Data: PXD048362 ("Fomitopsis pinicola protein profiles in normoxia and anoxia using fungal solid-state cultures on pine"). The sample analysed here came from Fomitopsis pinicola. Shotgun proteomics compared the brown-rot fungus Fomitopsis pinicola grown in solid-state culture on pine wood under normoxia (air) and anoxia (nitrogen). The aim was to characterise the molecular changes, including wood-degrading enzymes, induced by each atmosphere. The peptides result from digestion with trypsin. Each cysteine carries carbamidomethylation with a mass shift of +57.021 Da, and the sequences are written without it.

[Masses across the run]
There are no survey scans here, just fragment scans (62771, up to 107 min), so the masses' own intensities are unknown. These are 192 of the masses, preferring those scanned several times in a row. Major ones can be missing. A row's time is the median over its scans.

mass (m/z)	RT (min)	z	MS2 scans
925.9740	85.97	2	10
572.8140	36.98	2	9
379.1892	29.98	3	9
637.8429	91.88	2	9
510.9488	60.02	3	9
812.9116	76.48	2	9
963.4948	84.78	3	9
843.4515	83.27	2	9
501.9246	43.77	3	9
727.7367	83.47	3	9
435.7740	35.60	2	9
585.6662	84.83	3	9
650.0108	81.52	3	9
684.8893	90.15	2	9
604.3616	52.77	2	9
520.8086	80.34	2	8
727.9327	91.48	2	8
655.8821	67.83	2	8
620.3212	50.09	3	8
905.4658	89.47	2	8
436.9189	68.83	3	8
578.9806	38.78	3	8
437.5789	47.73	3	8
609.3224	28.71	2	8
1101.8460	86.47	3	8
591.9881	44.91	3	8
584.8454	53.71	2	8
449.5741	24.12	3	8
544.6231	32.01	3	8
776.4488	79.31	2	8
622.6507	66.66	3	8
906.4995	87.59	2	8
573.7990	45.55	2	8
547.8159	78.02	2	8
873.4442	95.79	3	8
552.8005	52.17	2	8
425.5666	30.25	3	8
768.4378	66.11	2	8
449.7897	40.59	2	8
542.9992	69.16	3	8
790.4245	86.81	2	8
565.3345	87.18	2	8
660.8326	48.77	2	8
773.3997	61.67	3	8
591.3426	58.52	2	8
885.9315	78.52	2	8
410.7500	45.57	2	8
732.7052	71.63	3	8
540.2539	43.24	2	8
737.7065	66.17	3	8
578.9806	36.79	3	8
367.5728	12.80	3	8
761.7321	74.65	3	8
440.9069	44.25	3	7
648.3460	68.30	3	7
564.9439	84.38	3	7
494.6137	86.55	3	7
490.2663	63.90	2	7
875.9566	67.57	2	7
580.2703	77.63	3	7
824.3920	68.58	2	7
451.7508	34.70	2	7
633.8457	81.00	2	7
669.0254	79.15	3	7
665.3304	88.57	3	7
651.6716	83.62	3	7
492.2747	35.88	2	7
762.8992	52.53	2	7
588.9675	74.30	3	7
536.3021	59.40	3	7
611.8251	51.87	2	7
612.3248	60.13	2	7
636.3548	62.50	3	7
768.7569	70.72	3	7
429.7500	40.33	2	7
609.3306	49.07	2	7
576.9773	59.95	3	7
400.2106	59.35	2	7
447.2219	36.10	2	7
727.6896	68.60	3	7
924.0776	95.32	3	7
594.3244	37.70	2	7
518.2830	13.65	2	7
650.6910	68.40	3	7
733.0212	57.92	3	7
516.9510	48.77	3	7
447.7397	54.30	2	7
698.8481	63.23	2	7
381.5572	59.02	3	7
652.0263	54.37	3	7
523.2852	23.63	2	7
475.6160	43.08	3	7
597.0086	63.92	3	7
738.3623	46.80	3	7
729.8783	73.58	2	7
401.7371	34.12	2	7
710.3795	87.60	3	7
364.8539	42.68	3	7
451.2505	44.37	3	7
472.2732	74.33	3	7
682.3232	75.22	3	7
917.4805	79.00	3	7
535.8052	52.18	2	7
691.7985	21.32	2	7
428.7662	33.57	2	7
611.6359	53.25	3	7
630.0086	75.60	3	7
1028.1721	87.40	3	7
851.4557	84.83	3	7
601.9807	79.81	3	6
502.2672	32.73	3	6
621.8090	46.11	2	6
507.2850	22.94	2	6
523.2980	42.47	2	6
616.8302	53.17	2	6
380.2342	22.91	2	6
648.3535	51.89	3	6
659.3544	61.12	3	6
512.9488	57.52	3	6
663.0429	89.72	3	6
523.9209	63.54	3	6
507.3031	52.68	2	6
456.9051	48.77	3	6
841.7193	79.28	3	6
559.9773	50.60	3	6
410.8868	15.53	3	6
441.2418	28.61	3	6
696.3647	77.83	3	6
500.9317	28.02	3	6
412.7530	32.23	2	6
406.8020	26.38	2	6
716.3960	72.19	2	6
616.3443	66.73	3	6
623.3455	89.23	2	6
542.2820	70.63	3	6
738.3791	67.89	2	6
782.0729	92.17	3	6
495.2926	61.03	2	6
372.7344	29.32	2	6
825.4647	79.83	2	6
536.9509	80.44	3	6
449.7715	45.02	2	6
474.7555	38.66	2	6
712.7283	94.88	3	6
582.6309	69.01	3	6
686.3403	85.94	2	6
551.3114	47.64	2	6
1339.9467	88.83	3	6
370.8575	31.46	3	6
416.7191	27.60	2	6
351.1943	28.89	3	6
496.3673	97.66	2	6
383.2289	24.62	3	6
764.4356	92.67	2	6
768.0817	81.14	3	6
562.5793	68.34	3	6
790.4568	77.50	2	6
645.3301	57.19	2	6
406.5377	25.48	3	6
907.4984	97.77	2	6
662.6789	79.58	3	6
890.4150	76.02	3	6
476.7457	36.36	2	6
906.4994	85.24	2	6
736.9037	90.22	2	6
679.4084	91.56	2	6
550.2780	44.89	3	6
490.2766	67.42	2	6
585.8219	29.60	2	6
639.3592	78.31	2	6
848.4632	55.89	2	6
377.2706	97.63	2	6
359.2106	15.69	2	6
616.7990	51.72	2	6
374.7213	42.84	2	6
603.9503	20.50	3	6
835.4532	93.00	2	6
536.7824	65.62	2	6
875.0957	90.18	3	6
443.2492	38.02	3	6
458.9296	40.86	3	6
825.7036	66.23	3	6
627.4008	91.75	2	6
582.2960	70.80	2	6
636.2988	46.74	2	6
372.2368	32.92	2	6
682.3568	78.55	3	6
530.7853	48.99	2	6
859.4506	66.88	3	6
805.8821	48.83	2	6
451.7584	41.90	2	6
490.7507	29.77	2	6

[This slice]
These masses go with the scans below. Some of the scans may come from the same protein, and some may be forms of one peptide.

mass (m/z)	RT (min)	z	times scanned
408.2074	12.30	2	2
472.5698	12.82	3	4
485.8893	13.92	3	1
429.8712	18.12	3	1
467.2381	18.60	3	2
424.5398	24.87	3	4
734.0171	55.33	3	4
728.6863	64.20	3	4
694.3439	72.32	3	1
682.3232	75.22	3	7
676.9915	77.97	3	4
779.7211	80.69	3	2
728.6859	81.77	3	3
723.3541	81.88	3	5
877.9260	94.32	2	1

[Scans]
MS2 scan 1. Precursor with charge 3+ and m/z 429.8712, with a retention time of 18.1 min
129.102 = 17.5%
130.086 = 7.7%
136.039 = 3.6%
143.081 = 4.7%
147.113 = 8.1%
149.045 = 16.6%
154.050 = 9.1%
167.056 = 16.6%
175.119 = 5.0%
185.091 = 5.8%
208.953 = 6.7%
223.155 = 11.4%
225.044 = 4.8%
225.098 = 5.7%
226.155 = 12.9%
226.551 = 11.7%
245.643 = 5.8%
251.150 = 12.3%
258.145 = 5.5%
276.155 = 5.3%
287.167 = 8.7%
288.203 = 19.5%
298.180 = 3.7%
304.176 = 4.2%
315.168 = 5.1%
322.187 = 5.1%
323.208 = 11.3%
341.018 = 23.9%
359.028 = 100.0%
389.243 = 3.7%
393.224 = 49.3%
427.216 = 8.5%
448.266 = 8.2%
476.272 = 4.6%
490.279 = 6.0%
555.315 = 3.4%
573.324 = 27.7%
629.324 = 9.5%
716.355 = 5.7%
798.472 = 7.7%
Rank 1: SM[Oxidation]ISHSPEDLR
Chance of being right: 90%
Fragment annotation:
* 175.119 = y1
* 288.203 = y2
* 315.168 = y5^2
* 427.216 = y7^2
* 629.324 = y5
* 716.355 = y6
Looks chimeric with: HLAAPPKPSIEK [z=3] - y1 147.113, b2 251.150, y2 276.155, b3 322.187, b4 393.224, y4 476.272, b5 490.279, y5 573.324, y7 798.472

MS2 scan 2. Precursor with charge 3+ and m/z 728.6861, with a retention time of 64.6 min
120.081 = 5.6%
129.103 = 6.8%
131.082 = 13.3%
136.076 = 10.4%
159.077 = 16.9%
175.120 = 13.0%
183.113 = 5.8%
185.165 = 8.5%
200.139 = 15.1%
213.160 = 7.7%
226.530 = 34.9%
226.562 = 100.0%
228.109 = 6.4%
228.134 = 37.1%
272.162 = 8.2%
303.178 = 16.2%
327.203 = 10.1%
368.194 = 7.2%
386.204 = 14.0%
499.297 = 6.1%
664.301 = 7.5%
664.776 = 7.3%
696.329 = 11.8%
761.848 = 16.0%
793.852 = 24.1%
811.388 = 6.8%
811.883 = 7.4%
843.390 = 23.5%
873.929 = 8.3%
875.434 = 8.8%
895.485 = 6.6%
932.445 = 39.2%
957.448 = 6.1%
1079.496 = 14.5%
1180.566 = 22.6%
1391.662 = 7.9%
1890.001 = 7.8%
Rank 1: SALNIVMGAM[Oxidation]TFGEEGKEGAR
Chance of being right: 80%
Close rivals: SALNIVM[Oxidation]GAMTFGEEGKEGAR (20%)
Fragment annotation, taking the likeliest candidate:
* 120.081 = immonium F
* 131.082 = a2
* 159.077 = b2
* 175.120 = y1
* 185.165 = internal-IV-CO
* 200.139 = internal-LN-CO
* 213.160 = internal-IV
* 228.134 = internal-LN
* 272.162 = b3
* 303.178 = y3
* 327.203 = internal-NIV
* 368.194 = b4-H2O
* 386.204 = b4
* 664.301 = y12^2
* 761.848 = y15-CH4SO^2
* 793.852 = y15^2
* 811.388 = y16-CH4SO^2
* 811.883 = y16-CH4SO^2 isotope
* 843.390 = y16^2
* 875.434 = y8
* 932.445 = y9
* 1180.566 = y11
* 1391.662 = y14-CH4SO

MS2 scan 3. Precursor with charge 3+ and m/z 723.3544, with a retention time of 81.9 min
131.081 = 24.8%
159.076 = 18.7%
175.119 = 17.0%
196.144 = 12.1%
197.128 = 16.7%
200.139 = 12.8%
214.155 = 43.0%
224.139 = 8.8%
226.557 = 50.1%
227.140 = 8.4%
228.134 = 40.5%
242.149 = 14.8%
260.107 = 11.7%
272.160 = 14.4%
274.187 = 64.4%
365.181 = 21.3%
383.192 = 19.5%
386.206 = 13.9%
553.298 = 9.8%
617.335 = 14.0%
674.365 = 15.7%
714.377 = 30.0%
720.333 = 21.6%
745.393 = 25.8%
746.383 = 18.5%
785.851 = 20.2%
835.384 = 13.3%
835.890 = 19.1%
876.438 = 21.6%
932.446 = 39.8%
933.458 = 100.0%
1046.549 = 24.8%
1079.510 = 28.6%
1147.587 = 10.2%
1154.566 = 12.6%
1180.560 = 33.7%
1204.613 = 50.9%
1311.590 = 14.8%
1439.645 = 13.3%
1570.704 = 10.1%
Rank 1: SALNIVMGAMTFGEEGKEGAR
Chance of being right: 99%
Fragment annotation:
* 131.081 = a2
* 159.076 = b2
* 175.119 = y1
* 200.139 = internal-LN-CO
* 228.134 = internal-LN
* 260.107 = internal-MGA
* 272.160 = b3
* 365.181 = y7-NH3^2
* 386.206 = b4
* 617.335 = y6
* 720.333 = y14^2
* 746.383 = y7
* 785.851 = y15^2
* 835.384 = y16^2
* 835.890 = y16^2 isotope
* 932.446 = y9
* 933.458 = b18^2
* 1079.510 = y10
* 1180.560 = y11
* 1311.590 = y12
* 1439.645 = y14
* 1570.704 = y15
Looks chimeric with: QLGTLGMAWVDVR [z=2] - b2 242.149, y2 274.187, y5 674.365, y7 876.438, y9 1046.549, y10 1147.587, y11 1204.613

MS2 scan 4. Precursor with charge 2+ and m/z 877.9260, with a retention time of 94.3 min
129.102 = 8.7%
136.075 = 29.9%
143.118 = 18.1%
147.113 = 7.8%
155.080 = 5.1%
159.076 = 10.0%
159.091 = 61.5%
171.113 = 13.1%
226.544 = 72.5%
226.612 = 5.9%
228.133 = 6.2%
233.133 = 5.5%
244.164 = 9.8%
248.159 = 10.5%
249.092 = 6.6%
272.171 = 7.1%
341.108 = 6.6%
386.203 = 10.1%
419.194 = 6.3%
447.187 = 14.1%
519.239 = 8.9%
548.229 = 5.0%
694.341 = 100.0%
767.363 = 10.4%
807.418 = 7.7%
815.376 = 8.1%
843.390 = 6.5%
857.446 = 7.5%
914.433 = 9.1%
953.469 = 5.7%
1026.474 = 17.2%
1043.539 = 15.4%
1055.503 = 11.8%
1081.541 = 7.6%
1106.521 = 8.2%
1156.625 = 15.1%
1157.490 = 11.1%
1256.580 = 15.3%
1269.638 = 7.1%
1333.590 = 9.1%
Compared with scan 3, this peptide measures about 413.20 Da lighter. Shared peaks include scan 3's b2 and b4. Shifted by that mass: that scan's y9 to 519.239 (y5 here), y11 to 767.363 (y7 here), y15 to 1157.490 (y11 here).
Rank 1: SALNIVMGAMTFGEEGK
Chance of being right: 99%
Fragment annotation:
* 129.102 = y1-H2O
* 147.113 = y1
* 159.076 = b2
* 244.164 = a3
* 386.203 = b4
* 519.239 = y5
* 767.363 = y7
* 857.446 = b9
* 1026.474 = y10
* 1157.490 = y11
* 1256.580 = y12
Looks chimeric with: AVWSGGQEVLAMAYDTM[Oxidation]IPGYETK [z=3] - b2 171.113, y2 248.159, y6 694.341, y7 807.418, b9 914.433, y9 1055.503, y11 1333.590

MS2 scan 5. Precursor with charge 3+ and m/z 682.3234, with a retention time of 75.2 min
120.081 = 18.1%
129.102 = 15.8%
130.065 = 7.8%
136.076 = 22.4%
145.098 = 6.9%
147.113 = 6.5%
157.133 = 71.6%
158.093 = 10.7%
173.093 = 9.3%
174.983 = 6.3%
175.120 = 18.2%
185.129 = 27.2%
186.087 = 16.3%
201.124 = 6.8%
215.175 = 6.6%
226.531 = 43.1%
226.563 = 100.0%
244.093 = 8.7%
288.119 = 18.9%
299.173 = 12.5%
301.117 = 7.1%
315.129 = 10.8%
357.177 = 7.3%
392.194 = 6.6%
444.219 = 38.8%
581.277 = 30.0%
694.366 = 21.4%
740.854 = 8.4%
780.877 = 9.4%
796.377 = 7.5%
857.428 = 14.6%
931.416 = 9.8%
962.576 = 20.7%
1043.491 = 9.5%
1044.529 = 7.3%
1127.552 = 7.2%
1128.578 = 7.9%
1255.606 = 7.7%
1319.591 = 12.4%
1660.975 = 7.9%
Rank 1: ALNADQLEM[Oxidation]WYLHGPDR
Chance of being right: 99%
Fragment annotation:
* 136.076 = immonium Y
* 157.133 = a2
* 158.093 = y1-NH3
* 175.120 = y1
* 185.129 = b2
* 186.087 = internal-NA
* 244.093 = internal-DQ
* 299.173 = b3
* 301.117 = internal-NAD
* 315.129 = internal-ADQ
* 357.177 = internal-DQL
* 444.219 = y4
* 581.277 = y5
* 694.366 = y6
* 780.877 = y12^2
* 857.428 = y7
* 1319.591 = y10

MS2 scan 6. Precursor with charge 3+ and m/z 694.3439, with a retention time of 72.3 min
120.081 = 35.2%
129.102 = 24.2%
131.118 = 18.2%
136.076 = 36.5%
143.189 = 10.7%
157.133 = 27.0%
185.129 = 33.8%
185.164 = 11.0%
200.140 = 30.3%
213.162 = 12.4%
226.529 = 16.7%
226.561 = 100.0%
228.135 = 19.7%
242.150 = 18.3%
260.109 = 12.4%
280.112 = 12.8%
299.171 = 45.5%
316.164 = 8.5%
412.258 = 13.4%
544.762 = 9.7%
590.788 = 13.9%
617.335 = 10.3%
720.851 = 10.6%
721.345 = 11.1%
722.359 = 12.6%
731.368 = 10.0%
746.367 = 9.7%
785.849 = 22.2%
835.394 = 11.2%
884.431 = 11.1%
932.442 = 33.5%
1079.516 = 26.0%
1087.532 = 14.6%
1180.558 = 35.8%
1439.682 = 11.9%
Against scan 3, the neutral mass is about 87.03 Da lighter. Recurring here: scan 3's y6, y7, y9, y10, y11, y15^2 and y16^2. Moved by the same mass: scan 3's b3 to 185.129 (b2 here), b4 to 299.171 (b3 here).
Rank 1: ALNIVMGAMTFGEEGKEGAR
Chance of being right: 99%
Fragment annotation:
* 120.081 = immonium F
* 157.133 = a2
* 185.129 = b2
* 185.164 = internal-IV-CO
* 200.140 = internal-LN-CO
* 213.162 = internal-IV
* 228.135 = internal-LN
* 260.109 = internal-MGA
* 299.171 = b3
* 412.258 = b4
* 590.788 = y11^2
* 617.335 = y6
* 746.367 = y7
* 785.849 = y15^2
* 835.394 = y16^2
* 884.431 = b9-NH3
* 932.442 = y9
* 1079.516 = y10
* 1180.558 = y11
* 1439.682 = y14

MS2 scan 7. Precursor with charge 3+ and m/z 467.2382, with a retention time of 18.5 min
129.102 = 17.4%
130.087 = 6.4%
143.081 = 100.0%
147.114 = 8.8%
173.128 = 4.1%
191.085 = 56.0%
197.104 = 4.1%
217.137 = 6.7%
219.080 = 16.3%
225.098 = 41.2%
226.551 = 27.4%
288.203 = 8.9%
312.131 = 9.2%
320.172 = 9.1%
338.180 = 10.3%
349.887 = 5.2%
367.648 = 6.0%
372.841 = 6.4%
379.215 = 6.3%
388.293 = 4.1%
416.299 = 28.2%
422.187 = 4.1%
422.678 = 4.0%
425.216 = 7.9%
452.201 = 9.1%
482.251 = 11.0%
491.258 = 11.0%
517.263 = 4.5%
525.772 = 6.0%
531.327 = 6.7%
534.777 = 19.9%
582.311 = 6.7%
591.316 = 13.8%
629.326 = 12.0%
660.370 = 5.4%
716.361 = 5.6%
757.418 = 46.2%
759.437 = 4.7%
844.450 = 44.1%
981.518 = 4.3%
Rank 1: SMISHSPEDLRK
Chance of being right: 99%
Fragment annotation:
* 129.102 = y1-H2O
* 130.087 = y1-NH3
* 147.114 = y1
* 191.085 = a2
* 197.104 = internal-SH-CO
* 219.080 = b2
* 225.098 = internal-SH
* 312.131 = internal-SHS
* 320.172 = internal-ISH-H2O
* 338.180 = internal-ISH
* 379.215 = y6^2
* 416.299 = y3
* 425.216 = internal-ISHS
* 482.251 = y8-H2O^2
* 491.258 = y8^2
* 525.772 = y9-H2O^2
* 531.327 = y4
* 534.777 = y9^2
* 582.311 = y10-H2O^2
* 591.316 = y10^2
* 660.370 = y5
* 757.418 = y6
* 844.450 = y7
* 981.518 = y8

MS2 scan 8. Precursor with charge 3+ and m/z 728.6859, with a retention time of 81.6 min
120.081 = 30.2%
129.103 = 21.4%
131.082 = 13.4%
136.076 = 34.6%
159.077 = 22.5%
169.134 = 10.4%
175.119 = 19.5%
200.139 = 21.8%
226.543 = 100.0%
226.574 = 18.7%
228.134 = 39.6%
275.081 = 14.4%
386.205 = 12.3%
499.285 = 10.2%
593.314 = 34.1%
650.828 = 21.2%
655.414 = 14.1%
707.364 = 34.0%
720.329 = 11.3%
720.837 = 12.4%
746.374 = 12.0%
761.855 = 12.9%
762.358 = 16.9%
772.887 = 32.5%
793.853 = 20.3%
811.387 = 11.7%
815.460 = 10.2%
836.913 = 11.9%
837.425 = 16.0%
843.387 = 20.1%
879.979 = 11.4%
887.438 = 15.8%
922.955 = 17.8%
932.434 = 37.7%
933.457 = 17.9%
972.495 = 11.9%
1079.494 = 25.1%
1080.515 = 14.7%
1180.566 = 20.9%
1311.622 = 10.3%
Compared with scan 3, this peptide measures about 15.99 Da heavier. Recurring here: that scan's b2, b4, y1, y7, y9, y10, y11 and y14^2. Moved by the same mass, divided by the ion's charge: that scan's y15^2 to 793.853, y16^2 to 843.387.
Rank 1: SALNIVM[Oxidation]GAMTFGEEGKEGAR
Chance of being right: 98%
Fragment annotation:
* 120.081 = immonium F
* 131.082 = a2
* 159.077 = b2
* 175.119 = y1
* 386.205 = b4
* 499.285 = b5
* 720.329 = y14^2
* 746.374 = y7
* 761.855 = y15-CH4SO^2
* 762.358 = y15-CH4SO^2 isotope
* 793.853 = y15^2
* 811.387 = y16-CH4SO^2
* 843.387 = y16^2
* 932.434 = y9
* 1079.494 = y10
* 1180.566 = y11
* 1311.622 = y12

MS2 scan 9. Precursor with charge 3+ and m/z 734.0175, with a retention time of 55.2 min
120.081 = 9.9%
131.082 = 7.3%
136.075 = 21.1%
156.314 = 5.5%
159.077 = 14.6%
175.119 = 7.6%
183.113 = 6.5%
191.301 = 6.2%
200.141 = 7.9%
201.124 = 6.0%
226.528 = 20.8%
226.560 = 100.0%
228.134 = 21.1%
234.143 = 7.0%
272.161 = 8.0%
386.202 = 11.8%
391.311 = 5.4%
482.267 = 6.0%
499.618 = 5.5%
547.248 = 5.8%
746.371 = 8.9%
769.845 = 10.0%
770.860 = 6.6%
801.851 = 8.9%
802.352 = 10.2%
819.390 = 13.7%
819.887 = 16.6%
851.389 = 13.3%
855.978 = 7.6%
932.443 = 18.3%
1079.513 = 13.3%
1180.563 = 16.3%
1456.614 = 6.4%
Compared with scan 8, the neutral mass is about 15.99 Da heavier. The peaks in common include scan 8's b2, b4, y1, y9, y10 and y11. Moved by the same mass, divided by the ion's charge: that scan's y15^2 to 801.851, y16^2 to 851.389.
Rank 1: SALNIVM[Oxidation]GAM[Oxidation]TFGEEGKEGAR
Chance of being right: 99%
Fragment annotation:
* 120.081 = immonium F
* 131.082 = a2
* 159.077 = b2
* 175.119 = y1
* 272.161 = b3
* 386.202 = b4
* 482.267 = b5-NH3
* 801.851 = y15^2
* 802.352 = y15^2 isotope
* 819.390 = y16-CH4SO^2
* 819.887 = y16-CH4SO^2 isotope
* 851.389 = y16^2
* 932.443 = y9
* 1079.513 = y10
* 1180.563 = y11

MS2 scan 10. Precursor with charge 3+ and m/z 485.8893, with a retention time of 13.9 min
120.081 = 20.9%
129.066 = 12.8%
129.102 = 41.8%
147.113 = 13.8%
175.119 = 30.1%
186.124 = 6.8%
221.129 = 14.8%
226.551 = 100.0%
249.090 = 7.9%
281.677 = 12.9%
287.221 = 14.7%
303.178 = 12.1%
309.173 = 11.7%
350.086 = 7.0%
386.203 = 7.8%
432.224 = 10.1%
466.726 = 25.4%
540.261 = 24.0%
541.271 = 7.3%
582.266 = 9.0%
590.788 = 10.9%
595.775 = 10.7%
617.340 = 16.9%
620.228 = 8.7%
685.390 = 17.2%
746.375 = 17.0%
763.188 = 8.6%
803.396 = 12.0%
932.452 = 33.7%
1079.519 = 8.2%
Against scan 8, the neutral mass is about 728.39 Da lighter. The peaks in common include scan 8's y1, y7 and y9.
Rank 1: GAM[Oxidation]TFGEEGKEGAR
Chance of being right: 99%
Fragment annotation:
* 120.081 = immonium F
* 129.066 = b2
* 175.119 = y1
* 186.124 = internal-GK
* 249.090 = internal-M[Oxidation]T
* 303.178 = y3
* 309.173 = y6^2
* 386.203 = internal-KEGA
* 432.224 = y4
* 466.726 = y9^2
* 540.261 = y10^2
* 582.266 = y11-NH3^2
* 590.788 = y11^2
* 617.340 = y6
* 746.375 = y7
* 932.452 = y9
* 1079.519 = y10

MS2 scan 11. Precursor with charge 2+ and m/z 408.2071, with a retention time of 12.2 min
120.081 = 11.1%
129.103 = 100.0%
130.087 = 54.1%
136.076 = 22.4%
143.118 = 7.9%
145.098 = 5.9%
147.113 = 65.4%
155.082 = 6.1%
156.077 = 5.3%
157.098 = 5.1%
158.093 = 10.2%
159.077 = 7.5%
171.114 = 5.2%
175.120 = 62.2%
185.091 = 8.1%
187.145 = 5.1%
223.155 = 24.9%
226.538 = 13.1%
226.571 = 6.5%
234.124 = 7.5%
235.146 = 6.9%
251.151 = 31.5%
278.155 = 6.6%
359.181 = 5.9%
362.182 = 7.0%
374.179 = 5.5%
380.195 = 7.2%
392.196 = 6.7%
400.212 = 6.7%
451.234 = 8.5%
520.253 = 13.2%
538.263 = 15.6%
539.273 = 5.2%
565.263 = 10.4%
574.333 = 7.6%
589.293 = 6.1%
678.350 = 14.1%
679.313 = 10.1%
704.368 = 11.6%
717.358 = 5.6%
Rank 1: HLEASMK
Chance of being right: 99%
Fragment annotation:
* 129.103 = y1-H2O
* 130.087 = y1-NH3
* 147.113 = y1
* 159.077 = internal-AS
* 223.155 = a2
* 251.151 = b2
* 278.155 = y2
* 362.182 = b3-H2O
* 380.195 = b3
* 451.234 = b4
* 520.253 = b5-H2O
* 538.263 = b5
* 565.263 = y5
* 678.350 = y6

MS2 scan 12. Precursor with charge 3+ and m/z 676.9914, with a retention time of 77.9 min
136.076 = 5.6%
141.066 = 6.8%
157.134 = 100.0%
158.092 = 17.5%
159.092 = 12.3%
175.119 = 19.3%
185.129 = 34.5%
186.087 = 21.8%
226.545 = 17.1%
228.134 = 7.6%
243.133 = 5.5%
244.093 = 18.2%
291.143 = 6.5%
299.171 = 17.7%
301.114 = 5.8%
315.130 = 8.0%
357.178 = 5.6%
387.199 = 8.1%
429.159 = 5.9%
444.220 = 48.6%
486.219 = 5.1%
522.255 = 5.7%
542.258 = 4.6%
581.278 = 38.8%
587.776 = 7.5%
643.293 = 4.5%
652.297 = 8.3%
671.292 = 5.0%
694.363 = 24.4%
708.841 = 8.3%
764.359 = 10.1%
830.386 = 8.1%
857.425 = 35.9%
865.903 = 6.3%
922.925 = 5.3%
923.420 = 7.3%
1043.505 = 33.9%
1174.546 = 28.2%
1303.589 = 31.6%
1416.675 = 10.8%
Against scan 5, this peptide measures about 16.00 Da lighter. Recurring here: scan 5's b2, b3, y1, y4, y5, y6 and y7. Moved by the same mass: that scan's y10 to 1303.589.
Rank 1: ALNADQLEMWYLHGPDR
Chance of being right: 99%
Fragment annotation:
* 136.076 = immonium Y
* 157.134 = a2
* 158.092 = y1-NH3
* 159.092 = immonium W
* 175.119 = y1
* 185.129 = b2
* 186.087 = internal-NA
* 228.134 = internal-LN
* 243.133 = internal-LE
* 244.093 = internal-DQ
* 291.143 = y5^2
* 299.171 = b3
* 301.114 = internal-NAD
* 315.130 = internal-ADQ
* 357.178 = internal-DQL
* 387.199 = y3
* 444.220 = y4
* 486.219 = internal-DQLE
* 522.255 = y8^2
* 581.278 = y5
* 587.776 = y9^2
* 643.293 = y10-H2O^2
* 652.297 = y10^2
* 694.363 = y6
* 708.841 = y11^2
* 764.359 = y12-NH3^2
* 830.386 = y13^2
* 857.425 = y7
* 865.903 = y14^2
* 922.925 = y15^2
* 923.420 = y15^2 isotope
* 1043.505 = y8
* 1174.546 = y9
* 1303.589 = y10
* 1416.675 = y11

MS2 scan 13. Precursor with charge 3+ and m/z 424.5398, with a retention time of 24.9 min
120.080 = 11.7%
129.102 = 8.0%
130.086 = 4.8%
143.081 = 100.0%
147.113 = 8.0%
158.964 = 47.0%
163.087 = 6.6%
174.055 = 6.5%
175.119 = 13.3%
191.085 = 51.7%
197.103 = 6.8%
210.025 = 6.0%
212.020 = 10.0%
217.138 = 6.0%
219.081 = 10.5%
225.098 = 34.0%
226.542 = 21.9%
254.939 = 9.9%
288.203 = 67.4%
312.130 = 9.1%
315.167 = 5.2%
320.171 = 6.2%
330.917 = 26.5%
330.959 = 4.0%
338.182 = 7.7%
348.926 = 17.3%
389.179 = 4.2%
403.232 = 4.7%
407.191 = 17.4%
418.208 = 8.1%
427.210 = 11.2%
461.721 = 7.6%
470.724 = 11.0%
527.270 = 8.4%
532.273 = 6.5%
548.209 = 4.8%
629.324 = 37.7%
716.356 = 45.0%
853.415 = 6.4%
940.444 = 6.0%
Relative to scan 1, the neutral mass is about 15.99 Da lighter. Recurring here: that scan's y1, y2, y5, y5^2, y6 and y7^2.
Rank 1: SMISHSPEDLR
Chance of being right: 99%
Fragment annotation:
* 175.119 = y1
* 191.085 = a2
* 197.103 = internal-SH-CO
* 219.081 = b2
* 225.098 = internal-SH
* 288.203 = y2
* 312.130 = internal-SHS
* 315.167 = y5^2
* 320.171 = internal-ISH-H2O
* 338.182 = internal-ISH
* 403.232 = y3
* 418.208 = y7-H2O^2
* 427.210 = y7^2
* 461.721 = y8-H2O^2
* 470.724 = y8^2
* 527.270 = y9^2
* 532.273 = y4
* 629.324 = y5
* 716.356 = y6
* 853.415 = y7
* 940.444 = y8

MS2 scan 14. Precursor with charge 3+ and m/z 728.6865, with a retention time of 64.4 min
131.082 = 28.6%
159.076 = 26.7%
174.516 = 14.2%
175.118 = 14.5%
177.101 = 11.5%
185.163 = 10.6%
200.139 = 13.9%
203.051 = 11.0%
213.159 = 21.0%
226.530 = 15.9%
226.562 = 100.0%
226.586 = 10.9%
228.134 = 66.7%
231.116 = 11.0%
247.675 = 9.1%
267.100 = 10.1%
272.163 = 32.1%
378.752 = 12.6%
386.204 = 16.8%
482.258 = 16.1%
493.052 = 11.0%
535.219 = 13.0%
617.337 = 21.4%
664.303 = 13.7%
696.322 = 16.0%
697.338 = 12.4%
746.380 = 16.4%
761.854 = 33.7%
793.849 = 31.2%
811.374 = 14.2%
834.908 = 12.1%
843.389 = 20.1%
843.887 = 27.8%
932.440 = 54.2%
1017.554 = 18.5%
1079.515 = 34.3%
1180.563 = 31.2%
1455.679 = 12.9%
The same precursor as scan 8, but 17 min earlier. A modification may sit on another residue here, which would move the fragments between the two sites. The peaks in common include scan 8's b4, y1, y7, y9, y10, y11, y15^2 and y16^2.
Rank 1: SALNIVMGAM[Oxidation]TFGEEGKEGAR
Chance of being right: 85%
Close rivals: SALNIVM[Oxidation]GAMTFGEEGKEGAR (15%)
Fragment annotation, taking the likeliest candidate:
* 131.082 = a2
* 159.076 = b2
* 175.118 = y1
* 200.139 = internal-LN-CO
* 213.159 = internal-IV
* 228.134 = internal-LN
* 231.116 = internal-VM
* 272.163 = b3
* 386.204 = b4
* 482.258 = b5-NH3
* 617.337 = y6
* 664.303 = y12^2
* 746.380 = y7
* 761.854 = y15-CH4SO^2
* 793.849 = y15^2
* 843.389 = y16^2
* 843.887 = y16^2 isotope
* 932.440 = y9
* 1079.515 = y10
* 1180.563 = y11

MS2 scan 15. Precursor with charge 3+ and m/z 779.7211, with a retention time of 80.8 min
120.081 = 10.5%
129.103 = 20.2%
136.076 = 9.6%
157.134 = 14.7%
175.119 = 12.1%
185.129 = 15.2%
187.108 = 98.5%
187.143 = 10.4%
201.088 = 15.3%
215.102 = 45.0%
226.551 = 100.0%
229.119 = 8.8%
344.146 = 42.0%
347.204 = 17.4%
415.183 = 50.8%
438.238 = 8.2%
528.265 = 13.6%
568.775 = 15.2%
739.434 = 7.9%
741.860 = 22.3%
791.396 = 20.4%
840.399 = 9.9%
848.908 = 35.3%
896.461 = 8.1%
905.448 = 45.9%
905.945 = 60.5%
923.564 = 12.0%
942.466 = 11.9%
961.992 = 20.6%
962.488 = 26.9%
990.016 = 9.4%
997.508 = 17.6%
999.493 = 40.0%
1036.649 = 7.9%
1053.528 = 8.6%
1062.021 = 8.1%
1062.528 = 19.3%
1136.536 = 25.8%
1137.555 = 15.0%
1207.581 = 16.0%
Rank 1: DVEAILDVFQAHGHTEIDTAR
Chance of being right: 99%
Fragment annotation:
* 120.081 = immonium F
* 157.134 = internal-AI-CO
* 175.119 = y1
* 185.129 = internal-AI
* 187.108 = a2
* 201.088 = internal-EA
* 215.102 = b2
* 229.119 = internal-VE
* 344.146 = b3
* 347.204 = y3
* 415.183 = b4
* 528.265 = b5
* 568.775 = y10^2
* 741.860 = y13^2
* 791.396 = y14^2
* 840.399 = y15-NH3^2
* 848.908 = y15^2
* 905.448 = y16^2
* 905.945 = y16^2 isotope
* 942.466 = y8
* 961.992 = y17^2
* 962.488 = y17^2 isotope
* 997.508 = y18^2
* 999.493 = y9
* 1053.528 = y19-NH3^2
* 1062.021 = y19^2
* 1062.528 = y19^2 isotope
* 1136.536 = y10
* 1207.581 = y11

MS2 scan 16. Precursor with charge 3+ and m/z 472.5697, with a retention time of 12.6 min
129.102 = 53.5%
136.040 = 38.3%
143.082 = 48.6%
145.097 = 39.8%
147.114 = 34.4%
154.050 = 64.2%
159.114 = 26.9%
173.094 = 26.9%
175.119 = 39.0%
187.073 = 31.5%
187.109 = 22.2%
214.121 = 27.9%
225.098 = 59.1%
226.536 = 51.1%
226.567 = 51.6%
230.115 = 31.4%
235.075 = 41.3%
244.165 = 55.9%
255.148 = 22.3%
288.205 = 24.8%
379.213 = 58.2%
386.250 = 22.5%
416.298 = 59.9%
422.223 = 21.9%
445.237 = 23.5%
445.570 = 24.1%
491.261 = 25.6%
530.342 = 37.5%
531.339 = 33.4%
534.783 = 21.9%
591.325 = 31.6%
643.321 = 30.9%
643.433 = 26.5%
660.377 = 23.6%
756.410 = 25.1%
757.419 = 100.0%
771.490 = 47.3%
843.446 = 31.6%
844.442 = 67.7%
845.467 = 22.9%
Relative to scan 7, this peptide measures about 15.99 Da heavier. Recurring here: that scan's y3, y5, y6, y6^2, y7, y8^2, y9^2 and y10^2. Moved by the same mass: scan 7's b2 to 235.075.
Rank 1: SM[Oxidation]ISHSPEDLRK
Chance of being right: 99%
Fragment annotation:
* 129.102 = y1-H2O
* 147.114 = y1
* 235.075 = b2
* 379.213 = y6^2
* 416.298 = y3
* 491.261 = y8^2
* 534.783 = y9^2
* 591.325 = y10^2
* 660.377 = y5
* 757.419 = y6
* 844.442 = y7

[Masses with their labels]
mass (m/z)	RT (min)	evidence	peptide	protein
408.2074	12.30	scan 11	HLEASMK	NADP-dependent oxidoreductase domain-containing protein (S8FCD8)
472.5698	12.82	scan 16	SM[Oxidation]ISHSPEDLRK	NADP-dependent oxidoreductase domain-containing protein (S8FCD8)
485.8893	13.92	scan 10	GAM[Oxidation]TFGEEGKEGAR	NADP-dependent oxidoreductase domain-containing protein (S8FCD8)
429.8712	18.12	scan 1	SM[Oxidation]ISHSPEDLR	NADP-dependent oxidoreductase domain-containing protein (S8FCD8)
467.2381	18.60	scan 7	SMISHSPEDLRK	NADP-dependent oxidoreductase domain-containing protein (S8FCD8)
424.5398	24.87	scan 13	SMISHSPEDLR	NADP-dependent oxidoreductase domain-containing protein (S8FCD8)
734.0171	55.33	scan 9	SALNIVM[Oxidation]GAM[Oxidation]TFGEEGKEGAR	NADP-dependent oxidoreductase domain-containing protein (S8FCD8)
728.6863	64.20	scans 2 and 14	SALNIVMGAM[Oxidation]TFGEEGKEGAR (site uncertain)	NADP-dependent oxidoreductase domain-containing protein (S8FCD8)
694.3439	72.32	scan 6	ALNIVMGAMTFGEEGKEGAR	NADP-dependent oxidoreductase domain-containing protein (S8FCD8)
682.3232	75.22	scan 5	ALNADQLEM[Oxidation]WYLHGPDR	NADP-dependent oxidoreductase domain-containing protein (S8FCD8)
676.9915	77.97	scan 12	ALNADQLEMWYLHGPDR	NADP-dependent oxidoreductase domain-containing protein (S8FCD8)
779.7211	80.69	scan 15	DVEAILDVFQAHGHTEIDTAR	NADP-dependent oxidoreductase domain-containing protein (S8FCD8)
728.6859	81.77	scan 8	SALNIVM[Oxidation]GAMTFGEEGKEGAR	NADP-dependent oxidoreductase domain-containing protein (S8FCD8)
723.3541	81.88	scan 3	SALNIVMGAMTFGEEGKEGAR	NADP-dependent oxidoreductase domain-containing protein (S8FCD8)
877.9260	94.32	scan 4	SALNIVMGAMTFGEEGK	NADP-dependent oxidoreductase domain-containing protein (S8FCD8)

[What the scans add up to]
- Scans 1, 2, 3, 4, 5, 6, 7, 8, 9, 10, 11, 12, 13, 14, 15 and 16: 9 peptides of NADP-dependent oxidoreductase domain-containing protein (FOMPIDRAFT_1124669, S8FCD8, Fomitopsis schrenkii). These scans cover residues 7-27, 33-53 and 95-130 of its 340 residues.